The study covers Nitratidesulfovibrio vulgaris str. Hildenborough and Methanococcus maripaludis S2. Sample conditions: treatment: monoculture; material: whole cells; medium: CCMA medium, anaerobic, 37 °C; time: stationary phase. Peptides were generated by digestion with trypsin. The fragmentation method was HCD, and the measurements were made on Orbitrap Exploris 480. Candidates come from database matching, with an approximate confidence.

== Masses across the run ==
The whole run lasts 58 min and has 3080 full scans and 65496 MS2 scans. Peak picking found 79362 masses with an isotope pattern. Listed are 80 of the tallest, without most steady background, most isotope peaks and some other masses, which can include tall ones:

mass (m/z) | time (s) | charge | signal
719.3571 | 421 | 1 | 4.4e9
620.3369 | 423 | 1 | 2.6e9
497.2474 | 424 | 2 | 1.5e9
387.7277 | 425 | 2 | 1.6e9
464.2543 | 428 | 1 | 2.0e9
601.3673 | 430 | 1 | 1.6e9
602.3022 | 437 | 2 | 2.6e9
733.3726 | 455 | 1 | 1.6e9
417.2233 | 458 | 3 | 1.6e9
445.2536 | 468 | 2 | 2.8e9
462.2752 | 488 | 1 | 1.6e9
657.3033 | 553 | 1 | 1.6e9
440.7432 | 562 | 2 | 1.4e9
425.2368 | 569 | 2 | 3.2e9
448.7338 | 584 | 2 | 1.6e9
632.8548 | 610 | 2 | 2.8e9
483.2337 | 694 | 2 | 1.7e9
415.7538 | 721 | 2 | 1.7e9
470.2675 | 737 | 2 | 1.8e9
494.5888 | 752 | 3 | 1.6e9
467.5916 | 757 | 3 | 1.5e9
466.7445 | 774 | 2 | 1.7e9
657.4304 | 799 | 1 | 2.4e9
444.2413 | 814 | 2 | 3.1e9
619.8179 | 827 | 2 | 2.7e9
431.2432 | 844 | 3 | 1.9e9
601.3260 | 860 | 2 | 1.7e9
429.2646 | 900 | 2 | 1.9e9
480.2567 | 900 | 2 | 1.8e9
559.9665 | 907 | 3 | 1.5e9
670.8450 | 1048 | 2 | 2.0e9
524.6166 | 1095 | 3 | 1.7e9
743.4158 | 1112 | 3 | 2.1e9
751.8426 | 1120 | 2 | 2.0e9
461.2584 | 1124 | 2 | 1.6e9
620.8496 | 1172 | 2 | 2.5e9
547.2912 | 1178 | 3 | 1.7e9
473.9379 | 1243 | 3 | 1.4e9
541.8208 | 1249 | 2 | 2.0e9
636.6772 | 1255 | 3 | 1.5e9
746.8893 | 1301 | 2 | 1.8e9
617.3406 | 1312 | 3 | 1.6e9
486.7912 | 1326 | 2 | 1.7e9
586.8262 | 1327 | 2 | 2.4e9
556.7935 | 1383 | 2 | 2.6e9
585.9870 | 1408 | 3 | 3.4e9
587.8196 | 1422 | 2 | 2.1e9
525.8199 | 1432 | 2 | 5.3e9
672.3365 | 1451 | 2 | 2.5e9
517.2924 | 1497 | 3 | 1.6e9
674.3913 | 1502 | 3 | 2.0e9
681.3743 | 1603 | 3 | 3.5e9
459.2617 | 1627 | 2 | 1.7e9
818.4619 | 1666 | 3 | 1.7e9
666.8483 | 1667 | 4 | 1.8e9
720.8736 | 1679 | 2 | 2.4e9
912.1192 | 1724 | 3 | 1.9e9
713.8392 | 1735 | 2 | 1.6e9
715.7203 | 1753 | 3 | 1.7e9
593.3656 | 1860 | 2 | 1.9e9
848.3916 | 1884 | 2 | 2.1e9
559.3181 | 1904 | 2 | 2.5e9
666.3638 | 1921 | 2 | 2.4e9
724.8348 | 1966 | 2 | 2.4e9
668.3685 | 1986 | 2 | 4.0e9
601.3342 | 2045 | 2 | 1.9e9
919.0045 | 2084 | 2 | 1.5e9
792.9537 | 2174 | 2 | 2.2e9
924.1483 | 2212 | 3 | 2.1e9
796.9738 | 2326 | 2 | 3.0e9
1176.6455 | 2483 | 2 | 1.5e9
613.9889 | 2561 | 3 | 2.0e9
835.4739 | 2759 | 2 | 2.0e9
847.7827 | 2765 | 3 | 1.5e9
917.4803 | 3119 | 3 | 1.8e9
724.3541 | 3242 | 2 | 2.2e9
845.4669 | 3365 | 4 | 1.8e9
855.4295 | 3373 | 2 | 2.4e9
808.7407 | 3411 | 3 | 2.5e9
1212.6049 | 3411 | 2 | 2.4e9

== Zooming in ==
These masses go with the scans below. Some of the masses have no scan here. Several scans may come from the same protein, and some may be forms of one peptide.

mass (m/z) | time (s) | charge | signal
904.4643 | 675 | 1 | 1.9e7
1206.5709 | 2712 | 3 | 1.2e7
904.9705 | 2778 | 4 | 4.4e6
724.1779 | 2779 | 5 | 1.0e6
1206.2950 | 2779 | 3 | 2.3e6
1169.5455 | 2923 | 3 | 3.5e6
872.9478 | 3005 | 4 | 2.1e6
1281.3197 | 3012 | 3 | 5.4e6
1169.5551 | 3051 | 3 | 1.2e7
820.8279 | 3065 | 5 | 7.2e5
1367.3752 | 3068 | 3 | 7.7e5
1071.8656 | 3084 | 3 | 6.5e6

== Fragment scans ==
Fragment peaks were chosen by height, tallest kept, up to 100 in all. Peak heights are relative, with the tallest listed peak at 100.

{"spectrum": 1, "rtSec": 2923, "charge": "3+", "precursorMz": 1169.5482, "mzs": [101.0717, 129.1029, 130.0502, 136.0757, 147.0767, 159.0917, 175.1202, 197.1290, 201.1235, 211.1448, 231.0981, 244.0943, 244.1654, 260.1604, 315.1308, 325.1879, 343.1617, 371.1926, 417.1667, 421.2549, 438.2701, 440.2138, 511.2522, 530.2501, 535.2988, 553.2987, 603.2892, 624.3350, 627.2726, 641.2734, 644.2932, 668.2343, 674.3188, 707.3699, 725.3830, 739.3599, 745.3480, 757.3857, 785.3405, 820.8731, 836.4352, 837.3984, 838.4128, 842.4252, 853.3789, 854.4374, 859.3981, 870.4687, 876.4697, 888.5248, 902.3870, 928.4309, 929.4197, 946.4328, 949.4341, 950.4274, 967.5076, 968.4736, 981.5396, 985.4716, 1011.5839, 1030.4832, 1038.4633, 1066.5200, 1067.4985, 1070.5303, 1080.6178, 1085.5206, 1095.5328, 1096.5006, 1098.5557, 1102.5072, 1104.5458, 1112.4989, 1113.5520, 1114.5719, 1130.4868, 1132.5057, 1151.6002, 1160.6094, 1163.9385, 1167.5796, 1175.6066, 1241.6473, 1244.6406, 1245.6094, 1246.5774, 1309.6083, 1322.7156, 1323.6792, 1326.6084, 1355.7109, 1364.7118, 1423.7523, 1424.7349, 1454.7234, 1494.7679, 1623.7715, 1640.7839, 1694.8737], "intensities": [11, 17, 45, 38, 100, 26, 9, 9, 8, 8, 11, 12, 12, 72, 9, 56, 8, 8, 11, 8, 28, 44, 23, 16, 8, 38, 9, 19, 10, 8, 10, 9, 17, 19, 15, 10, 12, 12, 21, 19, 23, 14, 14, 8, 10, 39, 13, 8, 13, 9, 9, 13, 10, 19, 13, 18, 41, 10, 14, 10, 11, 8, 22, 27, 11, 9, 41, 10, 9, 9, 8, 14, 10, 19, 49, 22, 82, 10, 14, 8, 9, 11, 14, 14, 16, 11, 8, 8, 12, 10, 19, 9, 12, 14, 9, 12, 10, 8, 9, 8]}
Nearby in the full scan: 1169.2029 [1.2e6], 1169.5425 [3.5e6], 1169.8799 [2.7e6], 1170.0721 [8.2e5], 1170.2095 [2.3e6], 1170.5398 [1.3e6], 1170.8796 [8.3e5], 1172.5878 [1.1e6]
Top hit: LYSVNM[Oxidation]ENYPVQDAYANSWMPIN[Deamidated]IDATEIQ
Confidence: tentative
Also possible: LYSVNM[Oxidation]ENYPVQDAYANSWMPINIDATEIQ picked at isotope +1 (speculative)
The 1 Da shift has two readings: isotope or deamidation.
Protein: Tungsten containing formylmethanofuran dehydrogenase, subunit A (fwdA, Q6LXU8), if the peptide is right
Explained peaks, assuming the first: 101.0717 (imm Q), 130.0502 (y1-NH3), 136.0757 (imm Y), 147.0767 (y1), 159.0917 (imm W), 260.1604 (y2), 315.1308 (int. QDA), 325.1879 (int. PVQ), 343.1617 (int. VQD), 371.1926 (y3-H2O), 417.1667 (int. DATE), 440.2138 (int. PVQD), 511.2522 (int. PVQDA), 674.3188 (int. PVQDAY), 853.3789 (b7), 1114.5719 (y10), 1130.4868 (b9), 1245.6094 (y11), 1326.6084 (b11)

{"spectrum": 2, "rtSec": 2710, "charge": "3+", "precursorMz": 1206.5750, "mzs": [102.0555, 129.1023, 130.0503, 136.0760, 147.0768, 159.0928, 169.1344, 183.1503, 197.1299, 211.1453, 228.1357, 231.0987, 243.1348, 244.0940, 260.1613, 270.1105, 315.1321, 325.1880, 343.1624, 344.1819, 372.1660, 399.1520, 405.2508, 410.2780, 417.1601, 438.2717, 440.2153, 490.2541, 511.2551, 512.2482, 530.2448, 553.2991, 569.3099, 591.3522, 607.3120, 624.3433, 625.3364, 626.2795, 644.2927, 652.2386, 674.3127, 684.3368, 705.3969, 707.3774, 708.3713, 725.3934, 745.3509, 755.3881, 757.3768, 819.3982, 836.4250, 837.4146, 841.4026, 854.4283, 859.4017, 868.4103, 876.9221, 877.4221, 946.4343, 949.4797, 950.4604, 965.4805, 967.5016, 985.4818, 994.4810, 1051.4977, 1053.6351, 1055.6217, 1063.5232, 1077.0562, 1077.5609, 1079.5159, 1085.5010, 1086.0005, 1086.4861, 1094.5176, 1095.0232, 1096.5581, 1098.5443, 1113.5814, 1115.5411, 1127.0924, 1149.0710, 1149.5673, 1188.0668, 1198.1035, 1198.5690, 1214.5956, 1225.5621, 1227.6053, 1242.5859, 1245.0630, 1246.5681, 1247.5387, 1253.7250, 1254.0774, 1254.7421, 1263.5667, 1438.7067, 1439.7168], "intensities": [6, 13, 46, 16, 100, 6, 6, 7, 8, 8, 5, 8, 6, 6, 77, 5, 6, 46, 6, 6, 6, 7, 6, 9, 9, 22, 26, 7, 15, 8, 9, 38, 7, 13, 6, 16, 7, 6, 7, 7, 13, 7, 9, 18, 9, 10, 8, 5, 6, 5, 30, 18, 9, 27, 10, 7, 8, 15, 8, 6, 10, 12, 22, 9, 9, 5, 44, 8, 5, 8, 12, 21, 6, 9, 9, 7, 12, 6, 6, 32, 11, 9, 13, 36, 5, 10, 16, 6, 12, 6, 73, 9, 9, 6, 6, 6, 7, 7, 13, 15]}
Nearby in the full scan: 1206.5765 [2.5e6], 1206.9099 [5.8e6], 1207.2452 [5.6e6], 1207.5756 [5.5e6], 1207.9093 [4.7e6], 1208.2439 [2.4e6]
Top hit: KLYSVNMENYPVQDAYANSWMPINIDATEIQ
Confidence: firm
Also possible: none in contention
Protein: Tungsten containing formylmethanofuran dehydrogenase, subunit A (fwdA, Q6LXU8)
Explained peaks: 102.0555 (imm E), 130.0503 (y1-NH3), 136.0760 (imm Y), 147.0768 (y1), 159.0928 (imm W), 243.1348 (y2-NH3), 260.1613 (y2), 315.1321 (int. QDA), 325.1880 (int. PVQ), 343.1624 (int. VQD), 344.1819 (int. TEI), 405.2508 (b3), 417.1601 (int. DATE), 438.2717 (int. PINI), 440.2153 (int. PVQD), 490.2541 (y4), 511.2551 (int. PVQDA), 553.2991 (int. PINID), 591.3522 (b5), 674.3127 (int. PVQDAY), 705.3969 (b6), 841.4026 (b14++), 868.4103 (b15-NH3++), 876.9221 (b15++), 877.4221 (b15++ M+1), 965.4805 (b8), 1079.5159 (b9), 1085.5010 (b19-H2O++), 1086.0005 (b19-NH3++), 1094.5176 (b19++), 1095.0232 (b19++ M+1), 1096.5581 (y10-NH3), 1113.5814 (y10), 1214.5956 (a10), 1225.5621 (b10-NH3), 1227.6053 (y11-NH3), 1242.5859 (b10), 1438.7067 (b12), 1439.7168 (b12 M+1)

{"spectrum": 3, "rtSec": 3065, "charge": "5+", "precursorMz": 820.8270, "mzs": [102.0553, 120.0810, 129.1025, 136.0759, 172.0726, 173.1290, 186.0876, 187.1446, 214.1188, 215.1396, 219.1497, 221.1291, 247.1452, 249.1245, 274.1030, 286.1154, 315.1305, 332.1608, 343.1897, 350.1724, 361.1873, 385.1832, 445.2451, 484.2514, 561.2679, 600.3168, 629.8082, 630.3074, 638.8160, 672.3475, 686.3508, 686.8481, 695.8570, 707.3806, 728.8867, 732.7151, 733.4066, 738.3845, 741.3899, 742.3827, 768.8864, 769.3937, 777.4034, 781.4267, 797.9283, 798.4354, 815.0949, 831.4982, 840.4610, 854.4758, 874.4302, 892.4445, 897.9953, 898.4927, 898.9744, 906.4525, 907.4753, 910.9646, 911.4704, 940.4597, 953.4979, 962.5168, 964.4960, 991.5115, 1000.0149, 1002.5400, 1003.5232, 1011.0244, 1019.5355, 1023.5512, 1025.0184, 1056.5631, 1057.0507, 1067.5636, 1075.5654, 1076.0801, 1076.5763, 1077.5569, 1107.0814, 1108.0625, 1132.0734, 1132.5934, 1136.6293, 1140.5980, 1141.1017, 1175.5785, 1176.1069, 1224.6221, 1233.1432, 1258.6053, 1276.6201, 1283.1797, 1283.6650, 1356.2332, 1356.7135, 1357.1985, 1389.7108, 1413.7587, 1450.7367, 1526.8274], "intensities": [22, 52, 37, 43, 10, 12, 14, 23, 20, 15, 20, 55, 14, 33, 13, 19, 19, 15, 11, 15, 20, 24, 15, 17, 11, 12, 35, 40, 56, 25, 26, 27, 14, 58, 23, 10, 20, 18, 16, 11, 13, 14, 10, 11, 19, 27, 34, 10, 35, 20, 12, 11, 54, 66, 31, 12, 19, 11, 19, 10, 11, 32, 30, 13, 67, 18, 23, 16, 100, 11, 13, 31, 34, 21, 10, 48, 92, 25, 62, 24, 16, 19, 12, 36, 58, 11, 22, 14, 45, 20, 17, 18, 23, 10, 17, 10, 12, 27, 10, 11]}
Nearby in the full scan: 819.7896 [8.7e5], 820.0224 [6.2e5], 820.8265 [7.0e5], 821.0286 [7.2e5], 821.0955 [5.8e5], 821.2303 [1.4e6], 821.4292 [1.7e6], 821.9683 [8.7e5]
Top hit: NGNVVKEVYGDTIFVNAEINESLESELLKDLNMKFK
Confidence: firm
Also possible: none in contention
Protein: Tungsten containing formylmethanofuran dehydrogenase, subunit A (fwdA, Q6LXU8)
Explained peaks: 102.0553 (imm E), 120.0810 (imm F), 129.1025 (y1-H2O), 136.0759 (imm Y), 172.0726 (b2), 186.0876 (int. NA), 187.1446 (int. TI-CO), 214.1188 (int. NV), 215.1396 (int. TI), 219.1497 (int. FV-CO), 247.1452 (int. FV), 274.1030 (int. GDT), 286.1154 (b3), 315.1305 (int. NAE), 361.1873 (int. FVN), 385.1832 (b4), 484.2514 (b5), 629.8082 (b12-H2O++), 630.3074 (b12-NH3++), 638.8160 (b12++), 686.3508 (b13-H2O++), 686.8481 (b13-NH3++), 733.4066 (y12++), 741.3899 (b7), 768.8864 (b14++), 769.3937 (b14++ M+1), 797.9283 (y13++), 798.4354 (y13++ M+1), 840.4610 (b8), 854.4758 (y14++), 897.9953 (y15++), 898.4927 (y15++ M+1), 910.9646 (b17++), 911.4704 (b17++ M+1), 953.4979 (y16-H2O++), 962.5168 (y16++), 1003.5232 (b9), 1011.0244 (y17-NH3++), 1019.5355 (y17++), 1023.5512 (y8), 1067.5636 (y18-NH3++), 1076.0801 (y18++), 1076.5763 (y18++ M+1), 1132.0734 (y19-NH3++), 1136.6293 (y9), 1140.5980 (y19++), 1141.1017 (y19++ M+1), 1175.5785 (b11), 1176.1069 (y20++), 1224.6221 (y21-NH3++), 1233.1432 (y21++), 1258.6053 (b12-H2O), 1276.6201 (b12), 1389.7108 (b13)
Further peaks fit a co-eluting peptide: TFTIADYAKLDFDEDSGKIALK/3 at m/z 821.09, with 249.1245 (b2), 350.1724 (b3), 831.4982 (y8), 1075.5654 (y10), 1450.7367 (y13)

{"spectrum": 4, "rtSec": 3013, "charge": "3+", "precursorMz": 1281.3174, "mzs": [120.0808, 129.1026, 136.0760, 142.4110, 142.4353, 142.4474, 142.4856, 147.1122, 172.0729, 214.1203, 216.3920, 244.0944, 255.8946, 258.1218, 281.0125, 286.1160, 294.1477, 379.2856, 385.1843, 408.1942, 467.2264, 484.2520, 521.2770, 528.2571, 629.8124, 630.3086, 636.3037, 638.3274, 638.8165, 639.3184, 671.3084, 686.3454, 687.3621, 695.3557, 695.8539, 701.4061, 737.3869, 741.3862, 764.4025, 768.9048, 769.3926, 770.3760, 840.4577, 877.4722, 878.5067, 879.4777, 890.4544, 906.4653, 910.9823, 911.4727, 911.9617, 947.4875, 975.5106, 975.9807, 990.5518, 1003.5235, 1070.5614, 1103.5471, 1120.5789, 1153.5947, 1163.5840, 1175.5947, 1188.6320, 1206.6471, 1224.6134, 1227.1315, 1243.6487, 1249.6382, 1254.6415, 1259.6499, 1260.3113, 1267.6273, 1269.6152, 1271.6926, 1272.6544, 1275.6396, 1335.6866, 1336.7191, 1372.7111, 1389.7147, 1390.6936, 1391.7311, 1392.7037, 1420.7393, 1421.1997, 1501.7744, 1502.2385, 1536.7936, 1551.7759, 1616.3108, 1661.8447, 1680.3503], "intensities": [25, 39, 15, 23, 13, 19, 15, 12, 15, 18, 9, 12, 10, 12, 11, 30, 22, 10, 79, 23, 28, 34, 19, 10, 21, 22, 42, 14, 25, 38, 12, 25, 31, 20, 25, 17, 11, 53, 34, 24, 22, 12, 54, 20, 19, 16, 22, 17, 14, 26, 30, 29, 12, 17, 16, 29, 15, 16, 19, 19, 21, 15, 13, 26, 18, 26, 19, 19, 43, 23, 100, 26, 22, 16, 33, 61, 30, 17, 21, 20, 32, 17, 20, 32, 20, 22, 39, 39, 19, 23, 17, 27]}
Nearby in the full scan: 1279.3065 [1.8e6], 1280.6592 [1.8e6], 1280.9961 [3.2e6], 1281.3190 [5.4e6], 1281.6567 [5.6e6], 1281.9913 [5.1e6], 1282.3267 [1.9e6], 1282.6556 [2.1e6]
Top hit: NGNVVKEVYGDTIFVNAEINESLESELLKDLNM[Oxidation]K picked at isotope +1
Confidence: tentative
Also possible: NGNVVKEVYGDTIFVN[Deamidated]AEINESLESELLKDLNM[Oxidation]K (speculative); NGNVVKEVYGDTIFVNAEIN[Deamidated]ESLESELLKDLNM[Oxidation]K (speculative)
Protein: Tungsten containing formylmethanofuran dehydrogenase, subunit A (fwdA, Q6LXU8), if the peptide is right
Explained peaks, assuming the first: 120.0808 (imm F), 129.1026 (y1-H2O), 136.0760 (imm Y), 147.1122 (y1), 172.0729 (b2), 258.1218 (a3), 286.1160 (b3), 294.1477 (y2), 385.1843 (b4), 408.1942 (y3), 467.2264 (b5-NH3), 484.2520 (b5), 521.2770 (y4), 629.8124 (b12-H2O++), 630.3086 (b12-NH3++), 636.3037 (y5), 638.8165 (b12++), 639.3184 (b12++ M+1), 686.3454 (b13-H2O++), 695.3557 (b13++), 695.8539 (b13++ M+1), 741.3862 (b7), 764.4025 (y6), 840.4577 (b8), 877.4722 (y7), 990.5518 (y8), 1003.5235 (b9), 1103.5471 (y19++), 1188.6320 (y10-H2O), 1206.6471 (y10), 1259.6499 (parent-CH4SO+++), 1271.6926 (y11-CH4SO), 1335.6866 (y11), 1389.7147 (b13), 1536.7936 (b14)

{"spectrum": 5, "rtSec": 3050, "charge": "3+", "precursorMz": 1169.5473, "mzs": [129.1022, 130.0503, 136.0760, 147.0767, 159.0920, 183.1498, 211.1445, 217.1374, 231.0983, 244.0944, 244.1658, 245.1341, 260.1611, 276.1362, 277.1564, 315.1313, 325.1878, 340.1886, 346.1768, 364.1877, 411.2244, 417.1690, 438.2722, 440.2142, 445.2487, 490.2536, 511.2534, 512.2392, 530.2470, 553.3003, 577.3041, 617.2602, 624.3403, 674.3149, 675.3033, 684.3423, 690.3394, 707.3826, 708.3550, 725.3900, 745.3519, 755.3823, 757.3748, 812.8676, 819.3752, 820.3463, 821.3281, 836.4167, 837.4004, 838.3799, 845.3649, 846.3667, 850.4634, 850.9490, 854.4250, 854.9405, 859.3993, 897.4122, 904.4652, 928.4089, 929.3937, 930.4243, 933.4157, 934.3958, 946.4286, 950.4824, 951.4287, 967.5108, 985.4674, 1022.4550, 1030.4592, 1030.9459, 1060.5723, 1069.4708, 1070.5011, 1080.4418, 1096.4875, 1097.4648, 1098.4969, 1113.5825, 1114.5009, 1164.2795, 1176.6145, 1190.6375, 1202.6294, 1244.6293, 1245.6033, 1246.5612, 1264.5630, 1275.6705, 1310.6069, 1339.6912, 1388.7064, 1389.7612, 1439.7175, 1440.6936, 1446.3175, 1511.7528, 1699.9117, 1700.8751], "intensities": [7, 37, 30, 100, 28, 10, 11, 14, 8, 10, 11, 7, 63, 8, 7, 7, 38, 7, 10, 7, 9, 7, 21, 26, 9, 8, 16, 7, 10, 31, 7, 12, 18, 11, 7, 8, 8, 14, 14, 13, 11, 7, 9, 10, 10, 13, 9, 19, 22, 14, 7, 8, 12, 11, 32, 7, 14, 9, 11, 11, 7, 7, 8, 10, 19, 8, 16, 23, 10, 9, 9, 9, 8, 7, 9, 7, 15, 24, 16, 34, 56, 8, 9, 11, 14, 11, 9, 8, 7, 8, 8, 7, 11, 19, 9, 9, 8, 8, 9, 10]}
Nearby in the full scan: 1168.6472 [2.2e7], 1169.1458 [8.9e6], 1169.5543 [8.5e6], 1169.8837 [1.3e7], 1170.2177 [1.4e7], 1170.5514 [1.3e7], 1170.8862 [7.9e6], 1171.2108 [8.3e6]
Top hit: LYSVNMENYPVQDAYANSW[Oxidation]MPINIDATEIQ picked at isotope +1
Confidence: fair
Also possible: LYSVNMENYPVQDAYANSWM[Oxidation]PINIDATEIQ picked at isotope +1 (speculative)
Localization is not certain.
Protein: Tungsten containing formylmethanofuran dehydrogenase, subunit A (fwdA, Q6LXU8)
Explained peaks, assuming the first: 130.0503 (y1-NH3), 136.0760 (imm Y), 147.0767 (y1), 159.0920 (imm W), 260.1611 (y2), 277.1564 (b2), 315.1313 (int. QDA), 325.1878 (int. PVQ), 346.1768 (b3-H2O), 364.1877 (b3), 438.2722 (int. PINI), 440.2142 (int. PVQD), 445.2487 (b4-H2O), 490.2536 (y4), 511.2534 (int. PVQDA), 553.3003 (int. PINID), 577.3041 (b5), 624.3403 (int. PINIDA), 674.3149 (int. PVQDAY), 690.3394 (b6-H2O), 819.3752 (b7-H2O), 820.3463 (b7-NH3), 933.4157 (b8-H2O), 934.3958 (b8-NH3), 951.4287 (b8), 1096.4875 (b9-H2O), 1097.4648 (b9-NH3), 1113.5825 (y10), 1114.5009 (b9), 1244.6293 (y11), 1310.6069 (b11)

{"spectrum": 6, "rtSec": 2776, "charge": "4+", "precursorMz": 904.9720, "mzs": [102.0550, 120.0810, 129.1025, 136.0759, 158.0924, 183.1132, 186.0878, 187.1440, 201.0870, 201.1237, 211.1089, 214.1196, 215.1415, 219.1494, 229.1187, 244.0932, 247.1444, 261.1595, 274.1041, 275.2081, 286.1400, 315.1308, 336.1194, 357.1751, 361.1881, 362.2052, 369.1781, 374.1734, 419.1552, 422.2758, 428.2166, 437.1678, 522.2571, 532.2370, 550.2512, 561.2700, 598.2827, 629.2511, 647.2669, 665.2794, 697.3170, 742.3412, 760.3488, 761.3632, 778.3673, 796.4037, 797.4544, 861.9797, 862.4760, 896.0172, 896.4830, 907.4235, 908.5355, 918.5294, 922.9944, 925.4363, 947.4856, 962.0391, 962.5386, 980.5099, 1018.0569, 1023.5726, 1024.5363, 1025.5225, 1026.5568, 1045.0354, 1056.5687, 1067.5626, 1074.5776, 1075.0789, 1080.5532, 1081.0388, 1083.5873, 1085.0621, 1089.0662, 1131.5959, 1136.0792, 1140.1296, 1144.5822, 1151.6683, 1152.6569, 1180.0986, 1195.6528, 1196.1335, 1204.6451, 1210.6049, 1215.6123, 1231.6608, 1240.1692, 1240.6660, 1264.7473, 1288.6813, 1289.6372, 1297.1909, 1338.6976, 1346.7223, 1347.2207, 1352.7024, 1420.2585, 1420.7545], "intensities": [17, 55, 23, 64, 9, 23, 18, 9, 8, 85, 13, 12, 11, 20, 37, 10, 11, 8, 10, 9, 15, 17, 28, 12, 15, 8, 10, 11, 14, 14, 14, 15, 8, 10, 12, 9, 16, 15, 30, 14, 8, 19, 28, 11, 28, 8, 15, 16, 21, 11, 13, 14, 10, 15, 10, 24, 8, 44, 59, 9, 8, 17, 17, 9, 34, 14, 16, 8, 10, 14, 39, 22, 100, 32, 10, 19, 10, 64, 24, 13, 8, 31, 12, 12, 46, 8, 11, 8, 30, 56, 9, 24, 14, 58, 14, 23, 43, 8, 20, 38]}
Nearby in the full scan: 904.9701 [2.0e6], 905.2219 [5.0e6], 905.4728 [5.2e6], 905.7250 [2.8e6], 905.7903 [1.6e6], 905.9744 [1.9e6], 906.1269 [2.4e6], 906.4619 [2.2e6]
Top hit: EVYGDTIFVNAEINESLESELLKDLNMKFKK
Confidence: firm
Also possible: none in contention
Protein: Tungsten containing formylmethanofuran dehydrogenase, subunit A (fwdA, Q6LXU8)
Explained peaks: 102.0550 (a1), 120.0810 (imm F), 129.1025 (y1-H2O), 136.0759 (imm Y), 158.0924 (int. NA-CO), 186.0878 (int. NA), 187.1440 (int. TI-CO), 201.0870 (int. AE), 201.1237 (a2), 211.1089 (b2-H2O), 214.1196 (int. VN), 215.1415 (int. TI), 219.1494 (int. FV-CO), 229.1187 (b2), 244.0932 (int. NE), 247.1444 (int. FV), 261.1595 (int. IF), 274.1041 (int. GDT), 275.2081 (y2), 315.1308 (int. NAE), 336.1194 (int. YGD), 361.1881 (int. FVN), 374.1734 (b3-H2O), 422.2758 (y3), 428.2166 (int. NAEI), 437.1678 (int. YGDT), 647.2669 (b6-H2O), 665.2794 (b6), 760.3488 (b7-H2O), 778.3673 (b7), 797.4544 (y13++), 861.9797 (y14++), 862.4760 (y14++ M+1), 907.4235 (b8-H2O), 908.5355 (y7), 918.5294 (y15++), 925.4363 (b8), 962.0391 (y16++), 962.5386 (y16++ M+1), 1018.0569 (y17-NH3++), 1023.5726 (y8), 1026.5568 (y17++), 1074.5776 (y18-H2O++), 1075.0789 (y18-NH3++), 1083.5873 (y18++), 1131.5959 (y19-NH3++), 1140.1296 (y19++), 1151.6683 (y9), 1195.6528 (y20-H2O++), 1196.1335 (y20-NH3++), 1204.6451 (y20++), 1231.6608 (y21-NH3++), 1240.1692 (y21++), 1240.6660 (y21++ M+1), 1264.7473 (y10), 1288.6813 (y22-NH3++), 1297.1909 (y22++), 1346.7223 (y23++), 1347.2207 (y23++ M+1), 1420.2585 (y24++), 1420.7545 (y24++ M+1)

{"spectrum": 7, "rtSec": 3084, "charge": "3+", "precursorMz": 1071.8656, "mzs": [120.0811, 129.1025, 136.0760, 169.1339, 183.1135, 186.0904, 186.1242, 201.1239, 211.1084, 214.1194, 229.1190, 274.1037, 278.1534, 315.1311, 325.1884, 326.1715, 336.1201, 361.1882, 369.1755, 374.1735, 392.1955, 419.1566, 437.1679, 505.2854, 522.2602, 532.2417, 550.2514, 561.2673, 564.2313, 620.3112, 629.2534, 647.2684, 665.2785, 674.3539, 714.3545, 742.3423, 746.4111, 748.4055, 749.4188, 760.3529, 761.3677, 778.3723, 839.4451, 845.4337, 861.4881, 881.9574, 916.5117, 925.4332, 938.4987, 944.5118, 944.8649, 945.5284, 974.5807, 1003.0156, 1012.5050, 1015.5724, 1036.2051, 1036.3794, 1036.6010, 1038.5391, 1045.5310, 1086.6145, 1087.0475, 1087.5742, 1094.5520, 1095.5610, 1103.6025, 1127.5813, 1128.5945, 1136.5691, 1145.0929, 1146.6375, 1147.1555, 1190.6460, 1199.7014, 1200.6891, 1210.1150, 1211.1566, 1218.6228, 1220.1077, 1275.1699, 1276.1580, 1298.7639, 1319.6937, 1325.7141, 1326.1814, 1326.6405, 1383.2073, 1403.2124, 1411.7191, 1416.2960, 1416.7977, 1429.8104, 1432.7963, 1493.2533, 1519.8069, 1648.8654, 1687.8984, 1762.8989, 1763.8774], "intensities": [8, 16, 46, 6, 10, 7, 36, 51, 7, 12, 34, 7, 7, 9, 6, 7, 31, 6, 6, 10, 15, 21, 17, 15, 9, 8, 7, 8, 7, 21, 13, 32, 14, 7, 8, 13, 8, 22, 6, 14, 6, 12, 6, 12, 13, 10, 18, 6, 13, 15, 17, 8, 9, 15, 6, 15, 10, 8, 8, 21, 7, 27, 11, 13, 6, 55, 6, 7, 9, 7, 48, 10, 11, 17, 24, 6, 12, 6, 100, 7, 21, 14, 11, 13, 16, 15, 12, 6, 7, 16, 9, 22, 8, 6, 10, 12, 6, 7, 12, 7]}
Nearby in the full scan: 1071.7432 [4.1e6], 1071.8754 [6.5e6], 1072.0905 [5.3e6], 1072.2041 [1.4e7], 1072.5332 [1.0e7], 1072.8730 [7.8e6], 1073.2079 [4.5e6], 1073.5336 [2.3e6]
Against scan 6, this peptide measures about 403.28 Da lighter. Recurring here: that scan's b2, b6, b7 and b8. Moved by the same mass, divided by the ion's charge: that scan's y18++ to 881.9574 (y15++ here), y19++ to 938.4987 (y16++ here), y20++ to 1003.0156 (y17++ here), y21++ to 1038.5391 (y18++ here), y22++ to 1095.5610 (y19++ here).
Top hit: EVYGDTIFVNAEINESLESELLKDLNMK
Confidence: firm
Also possible: none in contention
Protein: Tungsten containing formylmethanofuran dehydrogenase, subunit A (fwdA, Q6LXU8)
Explained peaks: 120.0811 (imm F), 129.1025 (y1-H2O), 136.0760 (imm Y), 186.0904 (int. NA), 186.1242 (int. VN-CO), 201.1239 (a2), 211.1084 (b2-H2O), 214.1194 (int. VN), 229.1190 (b2), 274.1037 (int. GDT), 278.1534 (y2), 315.1311 (int. NAE), 336.1201 (int. YGD), 361.1882 (int. FVN), 374.1735 (b3-H2O), 392.1955 (y3), 437.1679 (int. YGDT), 505.2854 (y4), 564.2313 (b5), 620.3112 (y5), 647.2684 (b6-H2O), 665.2785 (b6), 748.4055 (y6), 760.3529 (b7-H2O), 778.3723 (b7), 861.4881 (y7), 881.9574 (y15++), 925.4332 (b8), 938.4987 (y16++), 974.5807 (y8), 1003.0156 (y17++), 1038.5391 (y18++), 1087.0475 (y19-NH3++), 1095.5610 (y19++), 1103.6025 (y9), 1136.5691 (y20-NH3++), 1145.0929 (y20++), 1190.6460 (y10), 1210.1150 (y21-NH3++), 1218.6228 (y21++), 1275.1699 (y22++), 1319.6937 (y11), 1325.7141 (y23++), 1383.2073 (y24++), 1403.2124 (b25-NH3++), 1411.7191 (b25++), 1432.7963 (y12), 1493.2533 (y26++), 1519.8069 (y13), 1648.8654 (y14), 1762.8989 (y15)

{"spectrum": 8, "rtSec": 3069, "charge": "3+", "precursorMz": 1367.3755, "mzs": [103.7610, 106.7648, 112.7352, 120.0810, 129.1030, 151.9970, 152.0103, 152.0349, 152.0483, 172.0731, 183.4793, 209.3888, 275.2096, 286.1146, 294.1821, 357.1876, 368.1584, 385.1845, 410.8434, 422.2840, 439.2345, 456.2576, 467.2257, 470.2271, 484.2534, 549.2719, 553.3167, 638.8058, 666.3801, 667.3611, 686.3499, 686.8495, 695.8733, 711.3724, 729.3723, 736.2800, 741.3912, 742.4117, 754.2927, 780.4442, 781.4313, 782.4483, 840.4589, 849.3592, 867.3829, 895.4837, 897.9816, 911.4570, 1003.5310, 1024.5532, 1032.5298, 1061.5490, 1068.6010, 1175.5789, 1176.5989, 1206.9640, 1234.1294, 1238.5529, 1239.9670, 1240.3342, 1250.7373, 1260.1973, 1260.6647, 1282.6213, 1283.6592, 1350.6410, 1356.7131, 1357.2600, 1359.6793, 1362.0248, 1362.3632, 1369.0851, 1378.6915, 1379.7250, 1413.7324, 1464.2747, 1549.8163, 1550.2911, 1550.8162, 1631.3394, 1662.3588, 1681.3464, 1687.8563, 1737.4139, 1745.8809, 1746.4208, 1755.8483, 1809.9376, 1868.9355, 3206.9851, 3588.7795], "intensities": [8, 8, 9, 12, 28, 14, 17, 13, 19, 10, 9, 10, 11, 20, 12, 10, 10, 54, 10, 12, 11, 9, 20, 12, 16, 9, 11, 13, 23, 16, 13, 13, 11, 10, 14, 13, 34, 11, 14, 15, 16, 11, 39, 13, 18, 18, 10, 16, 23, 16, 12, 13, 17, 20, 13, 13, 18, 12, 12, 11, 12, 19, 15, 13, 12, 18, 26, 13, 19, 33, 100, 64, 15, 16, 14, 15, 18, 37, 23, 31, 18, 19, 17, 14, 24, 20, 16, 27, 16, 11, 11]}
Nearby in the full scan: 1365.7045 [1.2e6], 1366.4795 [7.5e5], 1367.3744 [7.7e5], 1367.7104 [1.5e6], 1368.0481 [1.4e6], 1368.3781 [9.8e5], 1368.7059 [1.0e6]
The same neutral mass as scan 3, at another charge and at about the same time. Recurring here: that scan's b4, b5, b7, b8, b9, b11, b12++ and y15++.
Top hit: NGNVVKEVYGDTIFVNAEINESLESELLKDLNMKFK
Confidence: good
Also possible: none in contention
Protein: Tungsten containing formylmethanofuran dehydrogenase, subunit A (fwdA, Q6LXU8)
Explained peaks: 120.0810 (imm F), 129.1030 (y1-H2O), 172.0731 (b2), 286.1146 (b3), 294.1821 (y2), 357.1876 (a4), 368.1584 (b4-NH3), 385.1845 (b4), 422.2840 (y3), 439.2345 (y7-H2O++), 456.2576 (a5), 467.2257 (b5-NH3), 484.2534 (b5), 553.3167 (y4), 638.8058 (b12++), 667.3611 (y5), 686.3499 (b13-H2O++), 686.8495 (b13-NH3++), 741.3912 (b7), 780.4442 (y6), 840.4589 (b8), 895.4837 (y7), 897.9816 (y15++), 1003.5310 (b9), 1175.5789 (b11)

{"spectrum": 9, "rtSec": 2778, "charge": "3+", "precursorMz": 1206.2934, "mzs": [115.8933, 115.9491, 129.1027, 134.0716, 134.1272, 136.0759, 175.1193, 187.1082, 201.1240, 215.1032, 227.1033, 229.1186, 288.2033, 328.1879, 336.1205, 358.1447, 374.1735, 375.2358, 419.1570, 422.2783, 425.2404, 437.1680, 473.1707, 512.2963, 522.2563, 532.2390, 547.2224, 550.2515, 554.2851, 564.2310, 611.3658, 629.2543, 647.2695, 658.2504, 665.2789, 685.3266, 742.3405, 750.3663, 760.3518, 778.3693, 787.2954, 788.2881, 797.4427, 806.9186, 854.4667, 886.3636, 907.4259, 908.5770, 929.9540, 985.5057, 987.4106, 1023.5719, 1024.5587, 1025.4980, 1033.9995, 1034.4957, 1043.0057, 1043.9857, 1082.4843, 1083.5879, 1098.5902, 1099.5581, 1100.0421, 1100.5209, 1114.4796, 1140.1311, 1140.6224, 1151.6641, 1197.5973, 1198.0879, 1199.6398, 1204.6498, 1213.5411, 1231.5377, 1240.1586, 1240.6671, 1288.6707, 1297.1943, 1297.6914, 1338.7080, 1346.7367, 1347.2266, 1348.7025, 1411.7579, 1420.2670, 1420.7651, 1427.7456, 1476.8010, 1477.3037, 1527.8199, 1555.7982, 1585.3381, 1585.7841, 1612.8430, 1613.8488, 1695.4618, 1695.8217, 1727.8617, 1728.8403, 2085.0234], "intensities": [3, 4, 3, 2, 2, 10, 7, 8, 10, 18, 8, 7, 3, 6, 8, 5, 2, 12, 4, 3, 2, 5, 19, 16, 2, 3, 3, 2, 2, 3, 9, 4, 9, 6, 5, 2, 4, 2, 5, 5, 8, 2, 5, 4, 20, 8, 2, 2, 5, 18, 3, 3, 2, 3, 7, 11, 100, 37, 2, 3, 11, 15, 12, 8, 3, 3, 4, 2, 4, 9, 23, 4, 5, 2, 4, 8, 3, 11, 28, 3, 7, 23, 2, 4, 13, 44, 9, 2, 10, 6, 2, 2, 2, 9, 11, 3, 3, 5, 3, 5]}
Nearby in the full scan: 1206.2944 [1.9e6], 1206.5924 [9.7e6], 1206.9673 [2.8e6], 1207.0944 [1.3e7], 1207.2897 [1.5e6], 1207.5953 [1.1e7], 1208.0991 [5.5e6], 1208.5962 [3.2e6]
The same neutral mass as scan 6, at another charge and at about the same time. Shared peaks include scan 6's y13++, y18++, y19++, y20++, y21++, y22++, y23++ and y24++.
Top hit: EVYGDTIFVNAEINESLESELLKDLNMKFKK
Confidence: good
Also possible: none in contention
Protein: Tungsten containing formylmethanofuran dehydrogenase, subunit A (fwdA, Q6LXU8)
Explained peaks: 129.1027 (y1-H2O), 136.0759 (imm Y), 201.1240 (a2), 229.1186 (b2), 374.1735 (b3-H2O), 422.2783 (y3), 512.2963 (y8++), 564.2310 (b5), 647.2695 (b6-H2O), 665.2789 (b6), 760.3518 (b7-H2O), 778.3693 (b7), 797.4427 (y13++), 907.4259 (b8-H2O), 1023.5719 (y8), 1083.5879 (y18++), 1140.1311 (y19++), 1151.6641 (y9), 1204.6498 (y20++), 1240.1586 (y21++), 1240.6671 (y21++ M+1), 1288.6707 (y22-NH3++), 1297.1943 (y22++), 1297.6914 (y22++ M+1), 1346.7367 (y23++), 1411.7579 (y24-NH3++), 1420.2670 (y24++), 1476.8010 (y25++)
Further peaks fit a co-eluting peptide: DVIPEMDGQEVTLMGWVHSIR/2 at m/z 1206.59, with 175.1193 (y1), 215.1032 (b2), 288.2033 (y2), 328.1879 (b3), 375.2358 (y3), 425.2404 (b4), 554.2851 (b5), 611.3658 (y5), 685.3266 (b6), 854.4667 (y7), 985.5057 (y8), 1098.5902 (y9), 1114.4796 (b10), 1199.6398 (y10), 1213.5411 (b11), 1612.8430 (y14), 1727.8617 (y15)

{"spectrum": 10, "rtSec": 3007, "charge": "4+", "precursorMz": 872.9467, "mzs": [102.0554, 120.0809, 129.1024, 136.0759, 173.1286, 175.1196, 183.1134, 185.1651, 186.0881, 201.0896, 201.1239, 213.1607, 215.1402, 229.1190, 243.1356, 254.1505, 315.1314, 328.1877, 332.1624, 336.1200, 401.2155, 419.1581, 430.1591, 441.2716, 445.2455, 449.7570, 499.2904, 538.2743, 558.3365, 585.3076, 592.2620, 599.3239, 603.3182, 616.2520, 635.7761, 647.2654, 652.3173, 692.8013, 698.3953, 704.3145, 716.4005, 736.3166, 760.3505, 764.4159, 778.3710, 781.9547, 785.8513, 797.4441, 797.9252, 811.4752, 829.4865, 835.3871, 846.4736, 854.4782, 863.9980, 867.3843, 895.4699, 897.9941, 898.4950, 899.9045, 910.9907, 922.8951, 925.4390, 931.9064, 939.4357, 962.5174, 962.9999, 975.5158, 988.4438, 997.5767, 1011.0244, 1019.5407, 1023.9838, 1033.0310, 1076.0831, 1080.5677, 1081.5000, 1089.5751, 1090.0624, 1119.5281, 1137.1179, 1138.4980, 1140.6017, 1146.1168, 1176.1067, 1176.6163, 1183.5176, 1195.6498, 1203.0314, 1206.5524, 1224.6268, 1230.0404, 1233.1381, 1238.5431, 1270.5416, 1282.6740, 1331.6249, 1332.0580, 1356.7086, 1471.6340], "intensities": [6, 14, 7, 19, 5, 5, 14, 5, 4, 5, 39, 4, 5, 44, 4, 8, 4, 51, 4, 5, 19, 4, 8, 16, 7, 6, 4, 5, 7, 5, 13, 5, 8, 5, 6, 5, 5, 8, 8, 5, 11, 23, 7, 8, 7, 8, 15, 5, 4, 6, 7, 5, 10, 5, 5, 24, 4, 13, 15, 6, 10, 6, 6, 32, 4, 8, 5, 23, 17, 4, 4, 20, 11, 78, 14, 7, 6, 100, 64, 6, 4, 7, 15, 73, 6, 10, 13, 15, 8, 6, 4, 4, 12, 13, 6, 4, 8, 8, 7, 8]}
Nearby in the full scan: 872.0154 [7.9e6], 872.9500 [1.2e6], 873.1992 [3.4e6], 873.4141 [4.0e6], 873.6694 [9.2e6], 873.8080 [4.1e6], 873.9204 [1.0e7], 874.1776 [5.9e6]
Against scan 9, the neutral mass is about 128.10 Da lighter. The peaks in common include scan 9's b2 and b7. Moved by the same mass, divided by the ion's charge: that scan's y8 to 895.4699 (y7 here), y18++ to 1019.5407 (y17++ here), y19++ to 1076.0831 (y18++ here), y20++ to 1140.6017 (y19++ here), y21++ to 1176.1067 (y20++ here).
Top hit: EVYGDTIFVNAEINESLESELLKDLNMKFK
Confidence: fair
Also possible: EVYGDTIFVNAEINESLEAELLKDLNM[Oxidation]KFK (speculative)
Another sequence also explains some of the peaks.
Protein: Tungsten containing formylmethanofuran dehydrogenase, subunit A (fwdA, Q6LXU8), if the peptide is right
Explained peaks, assuming the first: 102.0554 (a1), 120.0809 (imm F), 129.1024 (y1-H2O), 136.0759 (imm Y), 201.1239 (a2), 229.1190 (b2), 315.1314 (int. NAE), 336.1200 (int. YGD), 647.2654 (b6-H2O), 760.3505 (b7-H2O), 778.3710 (b7), 797.9252 (y13++), 854.4782 (y14++), 895.4699 (y7), 897.9941 (y15++), 898.4950 (y15++ M+1), 925.4390 (b8), 962.5174 (y16++), 1011.0244 (y17-NH3++), 1019.5407 (y17++), 1076.0831 (y18++), 1140.6017 (y19++), 1176.1067 (y20++), 1176.6163 (y20++ M+1), 1224.6268 (y21-NH3++), 1233.1381 (y21++), 1282.6740 (y22++)
Further peaks fit a co-eluting peptide: VTAPAYLISVAENDAIEYVSNSPM[Oxidation]ASENHPER/4 at m/z 873.42, with 175.1196 (y1), 401.2155 (y3), 538.2743 (y4), 603.3182 (b6), 652.3173 (y5), 716.4005 (b7), 829.4865 (b8), 939.4357 (y8), 1183.5176 (y10), 1471.6340 (y13)

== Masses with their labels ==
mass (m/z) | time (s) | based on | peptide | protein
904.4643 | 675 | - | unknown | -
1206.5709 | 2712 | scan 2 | KLYSVNMENYPVQDAYANSWMPINIDATEIQ | fwdA
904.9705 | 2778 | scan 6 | EVYGDTIFVNAEINESLESELLKDLNMKFKK | fwdA
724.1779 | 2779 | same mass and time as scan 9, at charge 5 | EVYGDTIFVNAEINESLESELLKDLNMKFKK | fwdA
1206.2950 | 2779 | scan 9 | EVYGDTIFVNAEINESLESELLKDLNMKFKK | fwdA
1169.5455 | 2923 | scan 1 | LYSVNM[Oxidation]ENYPVQDAYANSWMPIN[Deamidated]IDATEIQ (uncertain) | fwdA, if the peptide is right
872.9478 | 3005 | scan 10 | EVYGDTIFVNAEINESLESELLKDLNMKFK (uncertain) | fwdA, if the peptide is right
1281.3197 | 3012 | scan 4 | NGNVVKEVYGDTIFVNAEINESLESELLKDLNM[Oxidation]K picked at isotope +1 (only a guess) | fwdA, if the peptide is right
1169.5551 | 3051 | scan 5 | LYSVNMENYPVQDAYANSW[Oxidation]MPINIDATEIQ picked at isotope +1 (site uncertain) | fwdA
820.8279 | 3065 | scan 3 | NGNVVKEVYGDTIFVNAEINESLESELLKDLNMKFK | fwdA
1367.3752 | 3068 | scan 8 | NGNVVKEVYGDTIFVNAEINESLESELLKDLNMKFK | fwdA
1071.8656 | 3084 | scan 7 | EVYGDTIFVNAEINESLESELLKDLNMK | fwdA

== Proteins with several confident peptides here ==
- Scans 2, 3, 5, 6, 7, 8 and 9: 5 peptides of Tungsten containing formylmethanofuran dehydrogenase, subunit A (fwdA, Q6LXU8). These scans cover residues 501-567 of its 567 residues. Scans 1, 4 and 10 may belong here too.